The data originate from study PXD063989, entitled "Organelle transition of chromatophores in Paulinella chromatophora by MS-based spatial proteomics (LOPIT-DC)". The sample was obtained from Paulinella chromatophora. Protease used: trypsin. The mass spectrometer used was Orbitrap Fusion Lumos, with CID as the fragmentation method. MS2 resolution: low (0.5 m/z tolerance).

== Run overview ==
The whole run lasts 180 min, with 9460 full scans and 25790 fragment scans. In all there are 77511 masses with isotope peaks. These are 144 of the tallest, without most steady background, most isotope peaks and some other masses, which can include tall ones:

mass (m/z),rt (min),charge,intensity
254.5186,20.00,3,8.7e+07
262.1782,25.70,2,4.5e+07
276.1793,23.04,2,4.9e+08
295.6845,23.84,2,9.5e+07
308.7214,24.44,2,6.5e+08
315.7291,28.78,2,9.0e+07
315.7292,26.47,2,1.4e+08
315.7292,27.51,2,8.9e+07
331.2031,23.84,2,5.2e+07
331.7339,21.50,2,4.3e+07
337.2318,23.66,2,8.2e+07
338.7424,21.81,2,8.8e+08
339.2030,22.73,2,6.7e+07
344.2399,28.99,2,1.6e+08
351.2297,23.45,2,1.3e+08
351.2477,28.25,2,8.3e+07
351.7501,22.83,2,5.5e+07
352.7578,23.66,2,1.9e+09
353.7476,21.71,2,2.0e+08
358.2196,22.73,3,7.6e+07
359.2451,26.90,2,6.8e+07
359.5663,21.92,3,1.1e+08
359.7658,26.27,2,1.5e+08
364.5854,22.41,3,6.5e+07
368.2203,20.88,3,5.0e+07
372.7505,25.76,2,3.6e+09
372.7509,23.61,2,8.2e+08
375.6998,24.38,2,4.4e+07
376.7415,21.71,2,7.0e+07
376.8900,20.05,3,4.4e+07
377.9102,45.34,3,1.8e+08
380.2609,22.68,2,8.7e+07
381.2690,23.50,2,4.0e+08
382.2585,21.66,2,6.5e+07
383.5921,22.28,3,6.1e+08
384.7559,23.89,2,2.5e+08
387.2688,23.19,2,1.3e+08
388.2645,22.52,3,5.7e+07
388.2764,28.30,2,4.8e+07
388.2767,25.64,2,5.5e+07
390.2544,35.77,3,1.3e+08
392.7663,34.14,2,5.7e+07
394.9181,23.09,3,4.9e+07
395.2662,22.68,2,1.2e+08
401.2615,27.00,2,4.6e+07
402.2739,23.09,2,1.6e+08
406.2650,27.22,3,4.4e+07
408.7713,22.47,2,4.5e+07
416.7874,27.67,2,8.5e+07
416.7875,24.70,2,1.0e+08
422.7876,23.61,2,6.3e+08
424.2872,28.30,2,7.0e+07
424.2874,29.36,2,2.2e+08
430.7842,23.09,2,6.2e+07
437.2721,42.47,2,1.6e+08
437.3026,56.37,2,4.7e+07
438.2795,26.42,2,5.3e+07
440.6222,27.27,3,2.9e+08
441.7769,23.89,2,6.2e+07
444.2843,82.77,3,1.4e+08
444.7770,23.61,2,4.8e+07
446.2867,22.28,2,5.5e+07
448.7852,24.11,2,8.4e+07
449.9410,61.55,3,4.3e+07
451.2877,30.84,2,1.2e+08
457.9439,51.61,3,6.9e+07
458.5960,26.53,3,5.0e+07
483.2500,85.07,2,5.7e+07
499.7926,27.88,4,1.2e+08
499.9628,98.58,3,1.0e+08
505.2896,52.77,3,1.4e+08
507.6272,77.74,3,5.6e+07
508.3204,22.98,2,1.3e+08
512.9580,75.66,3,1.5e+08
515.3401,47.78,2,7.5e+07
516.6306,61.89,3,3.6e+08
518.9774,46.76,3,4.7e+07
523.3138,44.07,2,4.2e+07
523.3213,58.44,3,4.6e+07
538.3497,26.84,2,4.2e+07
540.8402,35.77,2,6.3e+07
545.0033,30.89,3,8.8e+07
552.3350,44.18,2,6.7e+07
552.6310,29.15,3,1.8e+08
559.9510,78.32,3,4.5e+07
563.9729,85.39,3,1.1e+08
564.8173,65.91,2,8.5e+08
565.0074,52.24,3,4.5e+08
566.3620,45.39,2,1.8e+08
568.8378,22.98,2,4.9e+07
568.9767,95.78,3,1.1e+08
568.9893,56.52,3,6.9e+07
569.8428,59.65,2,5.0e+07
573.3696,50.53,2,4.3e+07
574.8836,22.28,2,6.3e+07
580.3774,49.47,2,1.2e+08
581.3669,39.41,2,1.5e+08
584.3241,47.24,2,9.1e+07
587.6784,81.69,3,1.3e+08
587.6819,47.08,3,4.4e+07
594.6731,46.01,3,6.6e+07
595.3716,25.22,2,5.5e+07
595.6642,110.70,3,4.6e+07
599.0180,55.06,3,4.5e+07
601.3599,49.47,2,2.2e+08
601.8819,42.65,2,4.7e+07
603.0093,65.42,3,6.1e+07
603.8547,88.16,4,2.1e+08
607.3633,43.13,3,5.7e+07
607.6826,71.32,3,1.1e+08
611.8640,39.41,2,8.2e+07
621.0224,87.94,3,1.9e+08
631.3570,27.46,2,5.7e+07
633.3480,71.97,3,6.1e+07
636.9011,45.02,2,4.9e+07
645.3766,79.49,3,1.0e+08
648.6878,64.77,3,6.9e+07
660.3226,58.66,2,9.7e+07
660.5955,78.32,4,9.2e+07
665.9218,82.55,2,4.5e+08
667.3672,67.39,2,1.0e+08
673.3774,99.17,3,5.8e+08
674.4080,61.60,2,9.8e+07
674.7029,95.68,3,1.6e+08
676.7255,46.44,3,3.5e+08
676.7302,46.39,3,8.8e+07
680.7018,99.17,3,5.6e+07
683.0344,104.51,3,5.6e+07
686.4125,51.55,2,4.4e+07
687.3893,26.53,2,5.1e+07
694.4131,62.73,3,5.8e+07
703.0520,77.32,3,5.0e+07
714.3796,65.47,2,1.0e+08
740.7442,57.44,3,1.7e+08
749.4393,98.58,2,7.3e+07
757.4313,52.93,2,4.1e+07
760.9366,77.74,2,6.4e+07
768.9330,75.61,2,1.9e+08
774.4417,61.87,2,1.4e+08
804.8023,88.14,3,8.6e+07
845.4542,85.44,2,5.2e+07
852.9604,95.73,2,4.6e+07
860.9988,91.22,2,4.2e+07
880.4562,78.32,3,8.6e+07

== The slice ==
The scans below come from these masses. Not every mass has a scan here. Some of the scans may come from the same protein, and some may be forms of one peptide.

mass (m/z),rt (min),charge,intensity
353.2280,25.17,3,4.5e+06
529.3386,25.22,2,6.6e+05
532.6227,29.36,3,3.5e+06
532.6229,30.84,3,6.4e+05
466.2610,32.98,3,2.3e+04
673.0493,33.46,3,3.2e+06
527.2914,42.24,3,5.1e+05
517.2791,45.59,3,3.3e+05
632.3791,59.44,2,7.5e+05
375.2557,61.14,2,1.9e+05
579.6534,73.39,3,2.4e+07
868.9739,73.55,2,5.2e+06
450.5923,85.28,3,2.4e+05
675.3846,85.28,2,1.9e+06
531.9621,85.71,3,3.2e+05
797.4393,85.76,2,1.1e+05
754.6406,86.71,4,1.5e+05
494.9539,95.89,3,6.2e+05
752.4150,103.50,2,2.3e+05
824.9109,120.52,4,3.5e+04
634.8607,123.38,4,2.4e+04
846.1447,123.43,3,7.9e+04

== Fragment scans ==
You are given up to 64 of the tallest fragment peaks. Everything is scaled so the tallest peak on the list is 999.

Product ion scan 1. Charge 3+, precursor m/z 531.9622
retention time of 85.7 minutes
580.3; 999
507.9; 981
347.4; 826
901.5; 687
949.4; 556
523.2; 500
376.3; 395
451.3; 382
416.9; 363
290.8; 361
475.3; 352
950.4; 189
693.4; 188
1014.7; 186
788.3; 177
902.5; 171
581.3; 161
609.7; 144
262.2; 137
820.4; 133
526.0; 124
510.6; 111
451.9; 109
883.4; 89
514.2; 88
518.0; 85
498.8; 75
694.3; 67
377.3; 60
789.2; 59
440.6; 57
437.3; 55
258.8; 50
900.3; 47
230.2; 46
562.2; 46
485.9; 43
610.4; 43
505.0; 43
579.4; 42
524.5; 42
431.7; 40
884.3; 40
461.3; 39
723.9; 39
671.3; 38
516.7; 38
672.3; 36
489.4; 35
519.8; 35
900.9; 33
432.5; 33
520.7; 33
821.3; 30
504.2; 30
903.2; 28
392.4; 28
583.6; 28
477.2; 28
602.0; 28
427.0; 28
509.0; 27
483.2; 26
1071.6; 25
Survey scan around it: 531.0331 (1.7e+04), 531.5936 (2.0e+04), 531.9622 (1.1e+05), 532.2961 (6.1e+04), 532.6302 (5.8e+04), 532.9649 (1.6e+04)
Proposed sequence: [TMT6plex]-GWEEGILGM[Oxidation]K[TMT6plex]
How sure: 98%
Assignments:
ion	m/z
y2²⁺	262.2
y3²⁺	290.8
y4²⁺	347.4
y1	376.3
y1 isotope	377.3
y6²⁺	432.5
b6²⁺	451.3
b7²⁺	507.9
y2	523.2
parent-H2O³⁺	526.0
y3	580.3
y3 isotope	581.3
b9²⁺	609.7
y4	693.4
y4 isotope	694.3
b5	788.3
b5 isotope	789.2
b6-H2O	883.4
b6-H2O isotope	884.3
b6	901.5
b6 isotope	902.5
b7	1014.7
b8	1071.6

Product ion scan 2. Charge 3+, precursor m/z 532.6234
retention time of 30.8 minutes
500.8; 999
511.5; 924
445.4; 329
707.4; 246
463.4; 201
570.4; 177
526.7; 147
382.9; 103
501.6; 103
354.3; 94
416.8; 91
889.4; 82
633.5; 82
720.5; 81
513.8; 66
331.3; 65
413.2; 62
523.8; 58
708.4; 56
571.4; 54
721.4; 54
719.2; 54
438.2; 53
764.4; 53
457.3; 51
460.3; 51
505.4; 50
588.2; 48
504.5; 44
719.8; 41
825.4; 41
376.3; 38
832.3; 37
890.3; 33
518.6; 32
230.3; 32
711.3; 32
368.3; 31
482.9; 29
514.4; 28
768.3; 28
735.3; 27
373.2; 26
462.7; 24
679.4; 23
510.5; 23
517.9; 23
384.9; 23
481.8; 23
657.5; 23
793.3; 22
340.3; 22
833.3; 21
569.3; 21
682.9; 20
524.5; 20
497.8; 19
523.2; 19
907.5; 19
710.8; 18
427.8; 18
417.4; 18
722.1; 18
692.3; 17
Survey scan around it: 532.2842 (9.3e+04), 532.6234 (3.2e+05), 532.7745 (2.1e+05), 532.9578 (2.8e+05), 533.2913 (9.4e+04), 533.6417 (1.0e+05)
Proposed sequence: [TMT6plex]-NLIHGPM[Oxidation]QEVGR
How sure: 99%
Assignments:
ion	m/z
y3	331.3
b4²⁺	354.3
y6²⁺	368.3
b5²⁺	382.9
y7²⁺	416.8
y8²⁺	445.4
b2	457.3
y4	460.3
y9²⁺	513.8
parent-H2O³⁺	526.7
b3 or y10²⁺	570.4
y5	588.2
b9²⁺	633.5
b10²⁺	682.9
b4	707.4
b4 isotope	708.4
b11²⁺	711.3
y6	735.3
b5	764.4
y7	832.3
y7 isotope	833.3
y8	889.4
y8 isotope	890.3

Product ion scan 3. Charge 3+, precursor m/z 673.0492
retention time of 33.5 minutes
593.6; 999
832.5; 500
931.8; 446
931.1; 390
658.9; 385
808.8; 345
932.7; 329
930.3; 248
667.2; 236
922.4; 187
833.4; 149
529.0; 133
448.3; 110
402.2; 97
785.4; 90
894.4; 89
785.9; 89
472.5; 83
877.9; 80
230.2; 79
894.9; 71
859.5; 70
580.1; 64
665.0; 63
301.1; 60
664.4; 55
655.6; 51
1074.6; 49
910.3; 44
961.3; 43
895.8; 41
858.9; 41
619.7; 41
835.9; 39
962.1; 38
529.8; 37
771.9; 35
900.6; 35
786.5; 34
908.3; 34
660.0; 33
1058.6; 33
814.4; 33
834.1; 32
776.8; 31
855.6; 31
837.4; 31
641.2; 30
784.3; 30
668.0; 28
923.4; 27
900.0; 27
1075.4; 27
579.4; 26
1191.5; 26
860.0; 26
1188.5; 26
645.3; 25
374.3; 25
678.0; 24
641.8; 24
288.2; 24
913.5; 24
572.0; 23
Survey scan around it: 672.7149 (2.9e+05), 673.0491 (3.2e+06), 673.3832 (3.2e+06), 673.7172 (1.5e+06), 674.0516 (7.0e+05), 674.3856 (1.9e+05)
Proposed sequence: not identified

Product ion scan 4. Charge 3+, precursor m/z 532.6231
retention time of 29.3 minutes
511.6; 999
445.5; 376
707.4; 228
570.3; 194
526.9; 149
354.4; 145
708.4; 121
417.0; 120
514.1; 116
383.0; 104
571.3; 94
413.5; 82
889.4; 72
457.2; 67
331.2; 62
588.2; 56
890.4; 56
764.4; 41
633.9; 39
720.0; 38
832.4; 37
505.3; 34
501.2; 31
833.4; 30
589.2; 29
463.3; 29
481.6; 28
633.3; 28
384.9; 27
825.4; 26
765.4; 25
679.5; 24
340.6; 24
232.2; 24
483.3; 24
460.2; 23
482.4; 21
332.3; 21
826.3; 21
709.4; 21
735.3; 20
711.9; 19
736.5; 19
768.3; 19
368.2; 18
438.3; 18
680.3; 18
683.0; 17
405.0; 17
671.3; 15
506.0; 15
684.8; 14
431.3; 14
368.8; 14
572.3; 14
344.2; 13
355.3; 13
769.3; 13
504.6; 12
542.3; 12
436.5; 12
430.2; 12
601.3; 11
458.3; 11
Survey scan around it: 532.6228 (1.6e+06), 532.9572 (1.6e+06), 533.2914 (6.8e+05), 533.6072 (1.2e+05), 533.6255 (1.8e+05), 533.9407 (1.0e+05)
Same precursor as scan 2. Shared peaks include scan 2's y4, y5, y6, y7, y7²⁺, y8, y8²⁺ and y9²⁺.
Proposed sequence: [TMT6plex]-NLIHGPM[Oxidation]QEVGR
How sure: 99%
Assignments:
ion	m/z
y2	232.2
y3	331.2
b4²⁺	354.4
b5²⁺	383.0
y7²⁺	417.0
y8²⁺	445.5
b2	457.2
b2 isotope	458.3
y4	460.2
y9²⁺	514.1
parent-H2O³⁺	526.9
b3 or y10²⁺	570.3
y5	588.2
y5 isotope	589.2
b9²⁺	633.3
a4	679.5
b4	707.4
b4 isotope	708.4
y6	735.3
b5	764.4
b5 isotope	765.4
y7	832.4
y8	889.4

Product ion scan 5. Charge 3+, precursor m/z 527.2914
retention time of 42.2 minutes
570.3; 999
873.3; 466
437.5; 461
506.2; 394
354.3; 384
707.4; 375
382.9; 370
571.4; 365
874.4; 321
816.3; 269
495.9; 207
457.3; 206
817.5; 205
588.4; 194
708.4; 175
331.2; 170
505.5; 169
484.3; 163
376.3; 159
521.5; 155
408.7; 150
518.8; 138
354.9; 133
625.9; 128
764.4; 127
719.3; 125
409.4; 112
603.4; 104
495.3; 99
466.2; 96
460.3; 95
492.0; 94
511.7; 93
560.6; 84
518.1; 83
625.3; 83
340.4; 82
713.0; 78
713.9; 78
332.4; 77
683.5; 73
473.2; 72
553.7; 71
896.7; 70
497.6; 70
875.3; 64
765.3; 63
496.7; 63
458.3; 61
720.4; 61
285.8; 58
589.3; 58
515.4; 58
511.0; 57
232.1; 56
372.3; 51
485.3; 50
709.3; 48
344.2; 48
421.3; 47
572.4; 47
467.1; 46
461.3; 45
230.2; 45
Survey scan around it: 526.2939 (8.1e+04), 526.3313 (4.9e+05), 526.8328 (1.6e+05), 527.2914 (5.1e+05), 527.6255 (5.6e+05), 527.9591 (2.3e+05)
Against scan 4, the neutral mass is about 16.00 Da lighter. Recurring here: scan 4's b4, b4²⁺, b5, b5²⁺, y2, y3, y4 and y5. Moved by the same mass, divided by the ion's charge: scan 4's b9²⁺ to 625.3, y6 to 719.3, y7 to 816.3, y7²⁺ to 408.7, y8 to 873.3.
Proposed sequence: [TMT6plex]-NLIHGPMQEVGR
How sure: 99%
Assignments:
ion	m/z
y2	232.1
y3	331.2
b1	344.2
b4²⁺	354.3
b5²⁺	382.9
y7²⁺	408.7
y8²⁺	437.5
b2	457.3
b2 isotope	458.3
y4	460.3
y9²⁺	506.2
parent-H2O³⁺	521.5
b3	570.3
b3 isotope	571.4
y5	588.4
y5 isotope	589.3
b9²⁺	625.3
b4	707.4
b4 isotope	708.4
y6	719.3
y6 isotope	720.4
b5	764.4
b5 isotope	765.3
y7	816.3
y8	873.3
y8 isotope	874.4

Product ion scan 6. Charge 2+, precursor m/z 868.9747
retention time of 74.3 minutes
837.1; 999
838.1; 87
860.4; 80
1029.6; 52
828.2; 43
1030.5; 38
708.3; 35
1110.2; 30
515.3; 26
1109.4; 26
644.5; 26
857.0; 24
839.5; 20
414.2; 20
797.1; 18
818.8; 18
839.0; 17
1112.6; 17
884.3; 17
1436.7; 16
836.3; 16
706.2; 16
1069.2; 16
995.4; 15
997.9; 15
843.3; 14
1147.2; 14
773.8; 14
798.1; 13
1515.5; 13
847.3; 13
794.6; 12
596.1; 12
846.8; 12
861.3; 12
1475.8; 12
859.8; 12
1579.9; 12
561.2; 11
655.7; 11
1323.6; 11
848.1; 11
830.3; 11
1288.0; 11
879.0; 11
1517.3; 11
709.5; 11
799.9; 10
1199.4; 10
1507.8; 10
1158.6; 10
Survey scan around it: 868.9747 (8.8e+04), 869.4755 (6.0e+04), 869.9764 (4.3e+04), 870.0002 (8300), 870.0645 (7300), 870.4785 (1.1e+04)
Proposed sequence: [TMT6plex]-ALTINTADM[Oxidation]SIVSR
How sure: 90%
Assignments:
ion	m/z
b3	515.3
y6	708.3
b8	1029.6
b8 isotope	1030.5
y10	1109.4

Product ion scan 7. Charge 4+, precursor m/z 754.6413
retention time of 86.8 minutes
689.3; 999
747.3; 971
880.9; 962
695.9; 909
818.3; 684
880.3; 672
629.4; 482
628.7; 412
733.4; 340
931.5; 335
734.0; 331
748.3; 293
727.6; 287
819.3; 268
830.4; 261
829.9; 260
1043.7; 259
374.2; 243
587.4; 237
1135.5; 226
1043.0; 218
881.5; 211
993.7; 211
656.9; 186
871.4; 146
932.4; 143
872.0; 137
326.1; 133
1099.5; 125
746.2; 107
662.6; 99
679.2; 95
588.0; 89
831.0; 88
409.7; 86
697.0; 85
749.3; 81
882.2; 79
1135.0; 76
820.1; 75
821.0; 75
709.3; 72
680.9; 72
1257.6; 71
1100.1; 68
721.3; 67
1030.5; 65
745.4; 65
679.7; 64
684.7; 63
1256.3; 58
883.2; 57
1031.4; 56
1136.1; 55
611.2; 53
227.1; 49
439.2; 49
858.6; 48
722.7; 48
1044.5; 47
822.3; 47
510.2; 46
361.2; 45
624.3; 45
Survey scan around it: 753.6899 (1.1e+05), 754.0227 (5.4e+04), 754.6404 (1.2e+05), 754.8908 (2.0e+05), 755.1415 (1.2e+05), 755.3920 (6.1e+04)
Proposed sequence: no confident match

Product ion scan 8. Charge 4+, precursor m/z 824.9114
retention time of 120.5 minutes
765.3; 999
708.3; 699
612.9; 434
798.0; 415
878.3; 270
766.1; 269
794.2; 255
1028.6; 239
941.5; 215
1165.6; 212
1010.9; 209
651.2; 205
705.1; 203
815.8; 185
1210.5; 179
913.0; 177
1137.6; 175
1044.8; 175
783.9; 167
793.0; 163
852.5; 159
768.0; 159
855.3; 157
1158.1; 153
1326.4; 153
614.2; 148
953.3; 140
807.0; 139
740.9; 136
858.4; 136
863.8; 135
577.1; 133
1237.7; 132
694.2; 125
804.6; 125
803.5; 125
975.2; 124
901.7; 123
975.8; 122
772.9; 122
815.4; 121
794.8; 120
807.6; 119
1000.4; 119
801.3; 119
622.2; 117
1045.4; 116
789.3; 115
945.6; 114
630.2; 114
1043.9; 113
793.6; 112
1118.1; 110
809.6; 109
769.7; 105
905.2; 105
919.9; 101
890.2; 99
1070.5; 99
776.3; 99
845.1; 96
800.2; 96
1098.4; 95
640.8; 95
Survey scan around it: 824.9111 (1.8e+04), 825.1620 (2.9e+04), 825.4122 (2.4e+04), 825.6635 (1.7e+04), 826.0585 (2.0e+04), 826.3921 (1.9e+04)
Proposed sequence: [TMT6plex]-EVIADAIETAC[Carbamidomethyl]NAQSM[Oxidation]DGLLAIGGC[Carbamidomethyl]DK[TMT6plex]
How sure: 90%
Assignments:
ion	m/z
y3	651.2
y4	708.3
y5	765.3
b13²⁺	794.2
y14²⁺	855.3
b14²⁺	858.4
y6	878.3
b7	941.5
b8	1070.5
b19²⁺	1118.1

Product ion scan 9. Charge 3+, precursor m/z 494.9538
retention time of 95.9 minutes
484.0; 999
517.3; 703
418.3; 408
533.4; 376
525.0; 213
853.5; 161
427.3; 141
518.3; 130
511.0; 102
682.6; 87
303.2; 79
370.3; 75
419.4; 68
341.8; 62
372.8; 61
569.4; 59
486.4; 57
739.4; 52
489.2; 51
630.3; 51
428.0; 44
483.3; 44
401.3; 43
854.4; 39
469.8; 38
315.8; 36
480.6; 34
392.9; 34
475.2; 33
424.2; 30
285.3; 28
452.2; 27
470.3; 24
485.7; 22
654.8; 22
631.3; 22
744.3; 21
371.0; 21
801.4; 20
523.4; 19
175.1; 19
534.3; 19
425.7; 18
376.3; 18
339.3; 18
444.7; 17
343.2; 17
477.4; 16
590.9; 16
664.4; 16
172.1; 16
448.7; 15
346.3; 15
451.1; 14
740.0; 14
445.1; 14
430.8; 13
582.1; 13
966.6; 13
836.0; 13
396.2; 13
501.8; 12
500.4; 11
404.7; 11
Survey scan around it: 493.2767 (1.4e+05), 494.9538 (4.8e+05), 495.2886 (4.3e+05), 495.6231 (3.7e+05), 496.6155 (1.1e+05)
Proposed sequence: [TMT6plex]-LPELGNLVN[Deamidated]QR
How sure: 95%
Assignments:
ion	m/z
y2	303.2
y5²⁺	315.8
b5²⁺	370.3
y6²⁺	372.8
y3	418.3
y3 isotope	419.4
b6²⁺	427.3
b7²⁺	484.0
y4	517.3
y4 isotope	518.3
b8²⁺	533.4
b3	569.4
y5	630.3
y5 isotope	631.3
b10²⁺	654.8
b5	739.4
y6	744.3
y7	801.4
b6	853.5
b6 isotope	854.4
b7	966.6

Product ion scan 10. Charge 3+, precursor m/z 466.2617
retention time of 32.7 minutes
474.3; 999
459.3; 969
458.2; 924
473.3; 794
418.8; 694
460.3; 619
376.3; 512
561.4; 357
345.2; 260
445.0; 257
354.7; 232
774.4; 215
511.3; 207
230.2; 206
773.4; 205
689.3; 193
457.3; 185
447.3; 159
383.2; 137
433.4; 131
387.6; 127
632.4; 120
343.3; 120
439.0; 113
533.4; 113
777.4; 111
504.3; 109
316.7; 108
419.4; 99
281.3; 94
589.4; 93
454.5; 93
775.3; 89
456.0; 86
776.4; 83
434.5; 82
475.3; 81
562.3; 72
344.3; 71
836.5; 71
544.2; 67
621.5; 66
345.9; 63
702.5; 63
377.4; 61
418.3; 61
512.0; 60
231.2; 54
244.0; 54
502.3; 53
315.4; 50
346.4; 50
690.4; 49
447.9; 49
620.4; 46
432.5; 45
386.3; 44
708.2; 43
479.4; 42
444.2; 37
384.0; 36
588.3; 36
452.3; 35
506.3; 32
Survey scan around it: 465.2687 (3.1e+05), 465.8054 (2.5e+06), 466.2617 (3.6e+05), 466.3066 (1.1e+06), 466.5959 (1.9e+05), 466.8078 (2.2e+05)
Proposed sequence: [TMT6plex]-GVM[Oxidation]VGM[Oxidation]GQK[TMT6plex]
How sure: 99%
Assignments:
ion	m/z
y3²⁺	281.3
b4²⁺	316.7
b5²⁺	345.2
y4²⁺	354.7
y1	376.3
y1 isotope	377.4
y5²⁺	383.2
b2	386.3
b6²⁺	418.8
b7²⁺	447.3
b8-H2O²⁺	502.3
y2	504.3
y7²⁺	506.3
b8²⁺	511.3
b3	533.4
y3	561.4
y3 isotope	562.3
b4	632.4
b5	689.3
b5 isotope	690.4
b6	836.5

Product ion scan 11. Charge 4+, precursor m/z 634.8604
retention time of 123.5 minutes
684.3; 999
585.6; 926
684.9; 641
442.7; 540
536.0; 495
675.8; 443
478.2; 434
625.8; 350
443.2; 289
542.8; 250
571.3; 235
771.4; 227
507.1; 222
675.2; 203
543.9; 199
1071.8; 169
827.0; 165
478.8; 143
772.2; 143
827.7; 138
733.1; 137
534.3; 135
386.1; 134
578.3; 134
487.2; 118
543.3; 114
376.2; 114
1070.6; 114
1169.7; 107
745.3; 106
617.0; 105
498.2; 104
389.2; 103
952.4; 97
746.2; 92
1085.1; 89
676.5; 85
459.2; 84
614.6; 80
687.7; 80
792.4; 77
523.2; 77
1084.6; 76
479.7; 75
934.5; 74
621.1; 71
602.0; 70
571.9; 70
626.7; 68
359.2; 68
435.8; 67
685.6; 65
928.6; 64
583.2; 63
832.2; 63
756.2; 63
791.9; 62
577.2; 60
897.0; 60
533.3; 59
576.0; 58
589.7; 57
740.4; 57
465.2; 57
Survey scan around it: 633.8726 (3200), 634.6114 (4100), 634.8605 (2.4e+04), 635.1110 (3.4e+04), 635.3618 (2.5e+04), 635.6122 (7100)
Proposed sequence: [TMT6plex]-TLIDVLADVPSVPNQTQEVIR
How sure: 90%
Assignments:
ion	m/z
b6²⁺	442.7
y4-H2O	498.2
b8²⁺	536.0
y9²⁺	542.8
b9²⁺	585.6
y12²⁺	684.3
y6	745.3
b5	771.4
y15²⁺	827.0
b8	1070.6
y9	1084.6
b9	1169.7

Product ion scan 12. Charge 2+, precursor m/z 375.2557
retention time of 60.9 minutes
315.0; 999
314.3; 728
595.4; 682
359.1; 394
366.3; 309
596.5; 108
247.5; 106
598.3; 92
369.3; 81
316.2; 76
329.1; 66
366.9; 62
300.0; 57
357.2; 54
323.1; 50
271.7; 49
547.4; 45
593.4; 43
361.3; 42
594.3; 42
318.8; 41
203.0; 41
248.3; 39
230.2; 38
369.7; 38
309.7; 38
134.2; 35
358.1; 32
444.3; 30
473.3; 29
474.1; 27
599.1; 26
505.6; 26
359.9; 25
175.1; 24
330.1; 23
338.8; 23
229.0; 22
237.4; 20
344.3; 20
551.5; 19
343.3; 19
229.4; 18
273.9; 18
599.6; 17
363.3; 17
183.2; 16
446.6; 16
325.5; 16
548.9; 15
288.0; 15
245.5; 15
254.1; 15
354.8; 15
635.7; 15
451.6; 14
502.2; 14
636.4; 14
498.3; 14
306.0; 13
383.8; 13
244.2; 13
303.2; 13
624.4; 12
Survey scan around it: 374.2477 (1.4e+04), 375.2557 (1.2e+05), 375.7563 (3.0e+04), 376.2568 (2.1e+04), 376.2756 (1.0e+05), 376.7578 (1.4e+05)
Proposed sequence: no confident match

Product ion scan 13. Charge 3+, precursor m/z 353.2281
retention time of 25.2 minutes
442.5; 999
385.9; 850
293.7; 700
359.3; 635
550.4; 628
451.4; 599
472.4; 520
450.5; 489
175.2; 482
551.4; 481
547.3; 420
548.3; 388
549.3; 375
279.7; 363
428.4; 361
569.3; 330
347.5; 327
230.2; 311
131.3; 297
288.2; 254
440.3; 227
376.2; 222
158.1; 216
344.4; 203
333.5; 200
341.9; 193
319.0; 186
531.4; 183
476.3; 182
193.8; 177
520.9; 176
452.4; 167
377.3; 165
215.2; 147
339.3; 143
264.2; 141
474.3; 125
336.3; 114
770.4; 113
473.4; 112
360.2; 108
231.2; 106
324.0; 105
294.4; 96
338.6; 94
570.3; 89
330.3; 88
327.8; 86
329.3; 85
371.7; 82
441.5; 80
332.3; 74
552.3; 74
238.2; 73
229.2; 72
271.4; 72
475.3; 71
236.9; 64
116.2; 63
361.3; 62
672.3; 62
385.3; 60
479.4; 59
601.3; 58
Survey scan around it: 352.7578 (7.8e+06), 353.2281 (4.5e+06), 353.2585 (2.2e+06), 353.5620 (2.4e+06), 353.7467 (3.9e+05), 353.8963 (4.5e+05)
Proposed sequence: [TMT6plex]-RAEIALR
How sure: 90%
Assignments:
ion	m/z
y1-NH3	158.1
y1	175.2
b1²⁺	193.8
b2²⁺	229.2
y4²⁺	236.9
y2	288.2
b3²⁺	293.7
parent-H2O³⁺	347.5
y3	359.3
y3 isotope	360.2
b5²⁺	385.9
b2-NH3	440.3
b2-NH3 isotope	441.5
b6²⁺	442.5
y4	472.4
y4 isotope	473.4
b3-NH3	569.3
b3-NH3 isotope	570.3
y5	601.3
y6	672.3

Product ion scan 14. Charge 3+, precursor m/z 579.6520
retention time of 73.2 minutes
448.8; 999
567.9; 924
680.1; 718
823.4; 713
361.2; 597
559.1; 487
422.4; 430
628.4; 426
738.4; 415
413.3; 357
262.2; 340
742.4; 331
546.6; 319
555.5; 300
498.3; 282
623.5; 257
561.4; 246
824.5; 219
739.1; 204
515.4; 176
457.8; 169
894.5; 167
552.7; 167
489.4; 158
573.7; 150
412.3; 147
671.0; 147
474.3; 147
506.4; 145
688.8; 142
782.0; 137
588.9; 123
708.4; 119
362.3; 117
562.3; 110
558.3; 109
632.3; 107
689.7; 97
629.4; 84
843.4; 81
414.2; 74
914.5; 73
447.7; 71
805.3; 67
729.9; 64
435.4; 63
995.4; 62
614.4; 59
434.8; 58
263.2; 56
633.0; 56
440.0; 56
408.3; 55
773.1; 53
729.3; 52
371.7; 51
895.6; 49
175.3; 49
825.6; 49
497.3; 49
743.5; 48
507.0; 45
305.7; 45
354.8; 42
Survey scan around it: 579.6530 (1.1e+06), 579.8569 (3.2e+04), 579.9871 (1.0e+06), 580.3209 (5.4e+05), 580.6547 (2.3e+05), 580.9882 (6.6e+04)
Proposed sequence: [TMT6plex]-ALTINTADM[Oxidation]SIVSR
How sure: 99%
Assignments:
ion	m/z
y1	175.3
y2	262.2
y6²⁺	354.8
y3	361.2
y3 isotope	362.3
y7²⁺	412.3
y8²⁺	447.7
b7-H2O²⁺	448.8
b7²⁺	457.8
y4	474.3
y9-H2O²⁺	489.4
b3-H2O	497.3
y9²⁺	498.3
b8-H2O²⁺	506.4
b3	515.4
y10²⁺	555.5
y5	561.4
y5 isotope	562.3
parent-H2O³⁺	573.7
b9²⁺	588.9
b10-H2O²⁺	623.5
b4	628.4
b4 isotope	629.4
b10²⁺	632.3
b11-H2O²⁺	680.1
b11²⁺	688.8
y6	708.4
b12²⁺	738.4
b5	742.4
b5 isotope	743.5
b13-H2O²⁺	773.1
b13²⁺	782.0
y7	823.4
y7 isotope	824.5
b6	843.4
y8	894.5
y8 isotope	895.6
b7	914.5
y9	995.4

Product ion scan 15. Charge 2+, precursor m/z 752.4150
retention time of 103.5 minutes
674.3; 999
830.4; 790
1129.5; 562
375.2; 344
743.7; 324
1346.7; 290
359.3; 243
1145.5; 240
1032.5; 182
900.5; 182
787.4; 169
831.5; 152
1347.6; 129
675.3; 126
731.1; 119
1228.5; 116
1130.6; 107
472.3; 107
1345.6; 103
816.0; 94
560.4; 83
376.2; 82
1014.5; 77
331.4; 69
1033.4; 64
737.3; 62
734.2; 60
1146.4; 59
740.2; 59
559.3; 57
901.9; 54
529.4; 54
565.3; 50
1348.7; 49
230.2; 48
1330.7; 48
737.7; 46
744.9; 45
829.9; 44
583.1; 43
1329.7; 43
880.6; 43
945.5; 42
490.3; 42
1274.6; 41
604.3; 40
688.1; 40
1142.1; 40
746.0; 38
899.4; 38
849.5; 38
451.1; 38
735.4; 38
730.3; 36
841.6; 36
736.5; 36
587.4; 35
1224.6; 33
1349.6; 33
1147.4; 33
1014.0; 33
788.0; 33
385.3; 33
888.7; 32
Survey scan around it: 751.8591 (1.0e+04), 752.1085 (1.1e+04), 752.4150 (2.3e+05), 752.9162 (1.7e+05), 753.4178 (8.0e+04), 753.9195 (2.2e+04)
Proposed sequence: [TMT6plex]-ELSDLLNDVTR
How sure: 99%
Assignments:
ion	m/z
b1 or y6²⁺	359.3
y3	375.2
y3 isotope	376.2
b2	472.3
y4	490.3
b3	559.3
y5	604.3
b4	674.3
b4 isotope	675.3
parent-H2O²⁺	743.7
b5	787.4
y7	830.4
y7 isotope	831.5
b6	900.5
y8	945.5
y9	1032.5
y9 isotope	1033.4
b8	1129.5
b8 isotope	1130.6
y10	1145.5
y10 isotope	1146.4
b10	1329.7

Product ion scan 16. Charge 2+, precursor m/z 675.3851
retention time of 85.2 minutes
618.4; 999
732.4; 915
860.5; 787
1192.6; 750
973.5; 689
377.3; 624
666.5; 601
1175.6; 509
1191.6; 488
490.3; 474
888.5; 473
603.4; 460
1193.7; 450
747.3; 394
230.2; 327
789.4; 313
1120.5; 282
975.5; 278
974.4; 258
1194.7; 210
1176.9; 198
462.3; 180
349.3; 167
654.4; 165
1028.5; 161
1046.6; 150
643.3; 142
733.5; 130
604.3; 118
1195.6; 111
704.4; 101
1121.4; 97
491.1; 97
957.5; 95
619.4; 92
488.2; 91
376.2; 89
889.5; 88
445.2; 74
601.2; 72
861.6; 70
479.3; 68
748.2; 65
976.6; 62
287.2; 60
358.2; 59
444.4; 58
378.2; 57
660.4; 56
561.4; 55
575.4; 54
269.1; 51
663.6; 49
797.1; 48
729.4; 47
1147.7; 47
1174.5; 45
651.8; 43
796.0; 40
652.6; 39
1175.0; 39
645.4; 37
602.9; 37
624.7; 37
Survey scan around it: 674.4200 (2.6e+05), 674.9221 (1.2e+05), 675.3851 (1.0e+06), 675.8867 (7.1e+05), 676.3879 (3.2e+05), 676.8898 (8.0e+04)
Proposed sequence: [TMT6plex]-FLLEGVSAER
How sure: 99%
Assignments:
ion	m/z
y2-NH3	287.2
a1	349.3
y3-NH3	358.2
b1	377.3
b1 isotope	378.2
y4-NH3	445.2
a2 or y4	462.3
b2	490.3
b2 isotope	491.1
y5	561.4
a3	575.4
y6-NH3	601.2
b3	603.4
b3 isotope	604.3
y6	618.4
y6 isotope	619.4
parent-H2O²⁺	666.5
a4	704.4
y7-H2O	729.4
b4	732.4
b4 isotope	733.5
y7	747.3
y7 isotope	748.2
b5	789.4
y8	860.5
y8 isotope	861.6
b6	888.5
b6 isotope	889.5
b7-H2O	957.5
y9	973.5
y9 isotope	974.4
b7	975.5
b7 isotope	976.6
b8-H2O	1028.5
b8	1046.6
a9	1147.7
b9	1175.6

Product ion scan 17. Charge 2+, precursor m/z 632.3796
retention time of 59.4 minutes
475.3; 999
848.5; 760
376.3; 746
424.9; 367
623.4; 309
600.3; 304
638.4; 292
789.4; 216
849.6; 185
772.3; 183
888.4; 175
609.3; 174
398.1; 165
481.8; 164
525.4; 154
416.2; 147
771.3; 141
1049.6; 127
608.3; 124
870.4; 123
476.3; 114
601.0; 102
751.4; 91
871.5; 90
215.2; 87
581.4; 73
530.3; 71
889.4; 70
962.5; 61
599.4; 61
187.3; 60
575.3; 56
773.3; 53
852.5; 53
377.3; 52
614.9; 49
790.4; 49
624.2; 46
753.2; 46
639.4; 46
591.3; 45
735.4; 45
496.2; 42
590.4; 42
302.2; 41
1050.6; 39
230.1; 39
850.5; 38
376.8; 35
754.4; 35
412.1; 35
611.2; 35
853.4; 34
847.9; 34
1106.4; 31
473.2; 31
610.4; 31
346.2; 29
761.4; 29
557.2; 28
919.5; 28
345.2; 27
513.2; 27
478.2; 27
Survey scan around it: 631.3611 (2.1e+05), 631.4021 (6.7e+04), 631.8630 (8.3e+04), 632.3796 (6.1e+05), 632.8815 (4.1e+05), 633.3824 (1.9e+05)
Proposed sequence: TLSNPLYVK[TMT6plex]
How sure: 99%
Assignments:
ion	m/z
b2	215.2
b3	302.2
y1	376.3
b4-H2O	398.1
b4	416.2
y5²⁺	424.9
y2	475.3
y2 isotope	476.3
y6²⁺	481.8
b5-NH3	496.2
b5	513.2
y7²⁺	525.4
b6-H2O	608.3
b6-NH3	609.3
b6-NH3 isotope	610.4
parent-H2O²⁺	623.4
y3	638.4
y3 isotope	639.4
y4	751.4
a7	761.4
b7-H2O	771.3
b7-NH3	772.3
b7-NH3 isotope	773.3
b7	789.4
b7 isotope	790.4
y5	848.5
y5 isotope	849.6
b8-H2O	870.4
b8	888.4
b8 isotope	889.4
y6	962.5
y7	1049.6
y7 isotope	1050.6

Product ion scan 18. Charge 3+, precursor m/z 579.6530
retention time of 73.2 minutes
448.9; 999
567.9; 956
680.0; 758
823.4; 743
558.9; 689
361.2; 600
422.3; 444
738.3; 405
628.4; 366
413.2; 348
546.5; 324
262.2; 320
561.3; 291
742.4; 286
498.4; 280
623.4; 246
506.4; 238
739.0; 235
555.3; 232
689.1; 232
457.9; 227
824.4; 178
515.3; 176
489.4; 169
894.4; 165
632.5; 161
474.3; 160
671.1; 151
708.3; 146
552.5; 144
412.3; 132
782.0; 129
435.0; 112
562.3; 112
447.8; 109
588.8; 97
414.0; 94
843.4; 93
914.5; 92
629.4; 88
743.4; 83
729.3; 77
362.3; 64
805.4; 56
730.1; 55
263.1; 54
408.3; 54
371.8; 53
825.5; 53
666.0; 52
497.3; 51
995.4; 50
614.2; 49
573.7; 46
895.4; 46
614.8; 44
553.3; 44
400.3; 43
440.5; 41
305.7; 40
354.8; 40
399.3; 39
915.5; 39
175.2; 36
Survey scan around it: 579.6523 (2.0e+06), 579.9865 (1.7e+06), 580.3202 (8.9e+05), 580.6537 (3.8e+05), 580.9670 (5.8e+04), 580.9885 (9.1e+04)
Same precursor as scan 14 and at about the same time. Recurring here: that scan's y6²⁺, y7, y7²⁺, y8, y8²⁺, y9, y9²⁺ and y10²⁺.
Proposed sequence: [TMT6plex]-ALTINTADM[Oxidation]SIVSR
How sure: 99%
Assignments:
ion	m/z
y1	175.2
y2	262.2
y6²⁺	354.8
y3	361.2
y3 isotope	362.3
y7²⁺	412.3
y8²⁺	447.8
b7-H2O²⁺	448.9
b7²⁺	457.9
y4	474.3
y9-H2O²⁺	489.4
b3-H2O	497.3
y9²⁺	498.4
b8-H2O²⁺	506.4
b3	515.3
y10²⁺	555.3
y5	561.3
y5 isotope	562.3
parent-H2O³⁺	573.7
b9²⁺	588.8
b10-H2O²⁺	623.4
b4	628.4
b4 isotope	629.4
b10²⁺	632.5
b11-H2O²⁺	680.0
b11²⁺	689.1
y6	708.3
b12²⁺	738.3
b5	742.4
b5 isotope	743.4
b13²⁺	782.0
y7-H2O	805.4
y7	823.4
y7 isotope	824.4
b6	843.4
y8	894.4
y8 isotope	895.4
b7	914.5
b7 isotope	915.5
y9	995.4

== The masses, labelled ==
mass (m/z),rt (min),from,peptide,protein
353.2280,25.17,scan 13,[TMT6plex]-RAEIALR,ilvD
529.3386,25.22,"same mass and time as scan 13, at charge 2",[TMT6plex]-RAEIALR,ilvD
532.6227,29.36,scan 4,[TMT6plex]-NLIHGPM[Oxidation]QEVGR,Photosystem II protein PsbQ (B1X4G4)
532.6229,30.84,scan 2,[TMT6plex]-NLIHGPM[Oxidation]QEVGR,Photosystem II protein PsbQ (B1X4G4)
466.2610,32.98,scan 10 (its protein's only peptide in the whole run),[TMT6plex]-GVM[Oxidation]VGM[Oxidation]GQK[TMT6plex],Actin (C5HIF6) (rests on one peptide)
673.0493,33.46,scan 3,unknown,-
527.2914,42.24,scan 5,[TMT6plex]-NLIHGPMQEVGR,Photosystem II protein PsbQ (B1X4G4)
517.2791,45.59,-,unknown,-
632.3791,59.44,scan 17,TLSNPLYVK[TMT6plex],ilvD
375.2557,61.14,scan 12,unknown,-
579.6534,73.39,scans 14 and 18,[TMT6plex]-ALTINTADM[Oxidation]SIVSR,Photosystem II protein PsbQ (B1X4G4)
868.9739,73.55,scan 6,[TMT6plex]-ALTINTADM[Oxidation]SIVSR,Photosystem II protein PsbQ (B1X4G4)
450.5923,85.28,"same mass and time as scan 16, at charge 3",[TMT6plex]-FLLEGVSAER,Acclimation of photosynthesis to environment protein (B1X5R9)
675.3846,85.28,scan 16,[TMT6plex]-FLLEGVSAER,Acclimation of photosynthesis to environment protein (B1X5R9)
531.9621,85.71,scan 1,[TMT6plex]-GWEEGILGM[Oxidation]K[TMT6plex],ytfC
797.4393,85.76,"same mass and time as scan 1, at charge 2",[TMT6plex]-GWEEGILGM[Oxidation]K[TMT6plex],ytfC
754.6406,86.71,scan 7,unknown,-
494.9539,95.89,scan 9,[TMT6plex]-LPELGNLVN[Deamidated]QR,Photosystem II protein PsbQ (B1X4G4)
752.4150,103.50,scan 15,[TMT6plex]-ELSDLLNDVTR,Acclimation of photosynthesis to environment protein (B1X5R9)
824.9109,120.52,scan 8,[TMT6plex]-EVIADAIETAC[Carbamidomethyl]NAQSM[Oxidation]DGLLAIGGC[Carbamidomethyl]DK[TMT6plex],ilvD
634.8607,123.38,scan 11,[TMT6plex]-TLIDVLADVPSVPNQTQEVIR,ilvD
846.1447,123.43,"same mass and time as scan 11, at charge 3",[TMT6plex]-TLIDVLADVPSVPNQTQEVIR,ilvD

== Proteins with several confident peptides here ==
- Scans 2, 4, 5, 6, 9, 14 and 18: 3 peptides of Photosystem II protein PsbQ (PCC_0393, B1X4G4, Paulinella chromatophora). These scans cover residues 32-45, 57-67 and 74-85 of its 152 residues.
- Scans 8, 11, 13 and 17: 4 peptides of dihydroxy-acid dehydratase (ilvD, B1X452, Paulinella chromatophora). These scans cover residues 39-45, 78-104 and 327-356 of its 537 residues.
- Scans 15 and 16: 2 peptides of Acclimation of photosynthesis to environment protein (PCC_0879, B1X5R9, Paulinella chromatophora). These scans cover residues 79-89 and 134-143 of its 185 residues.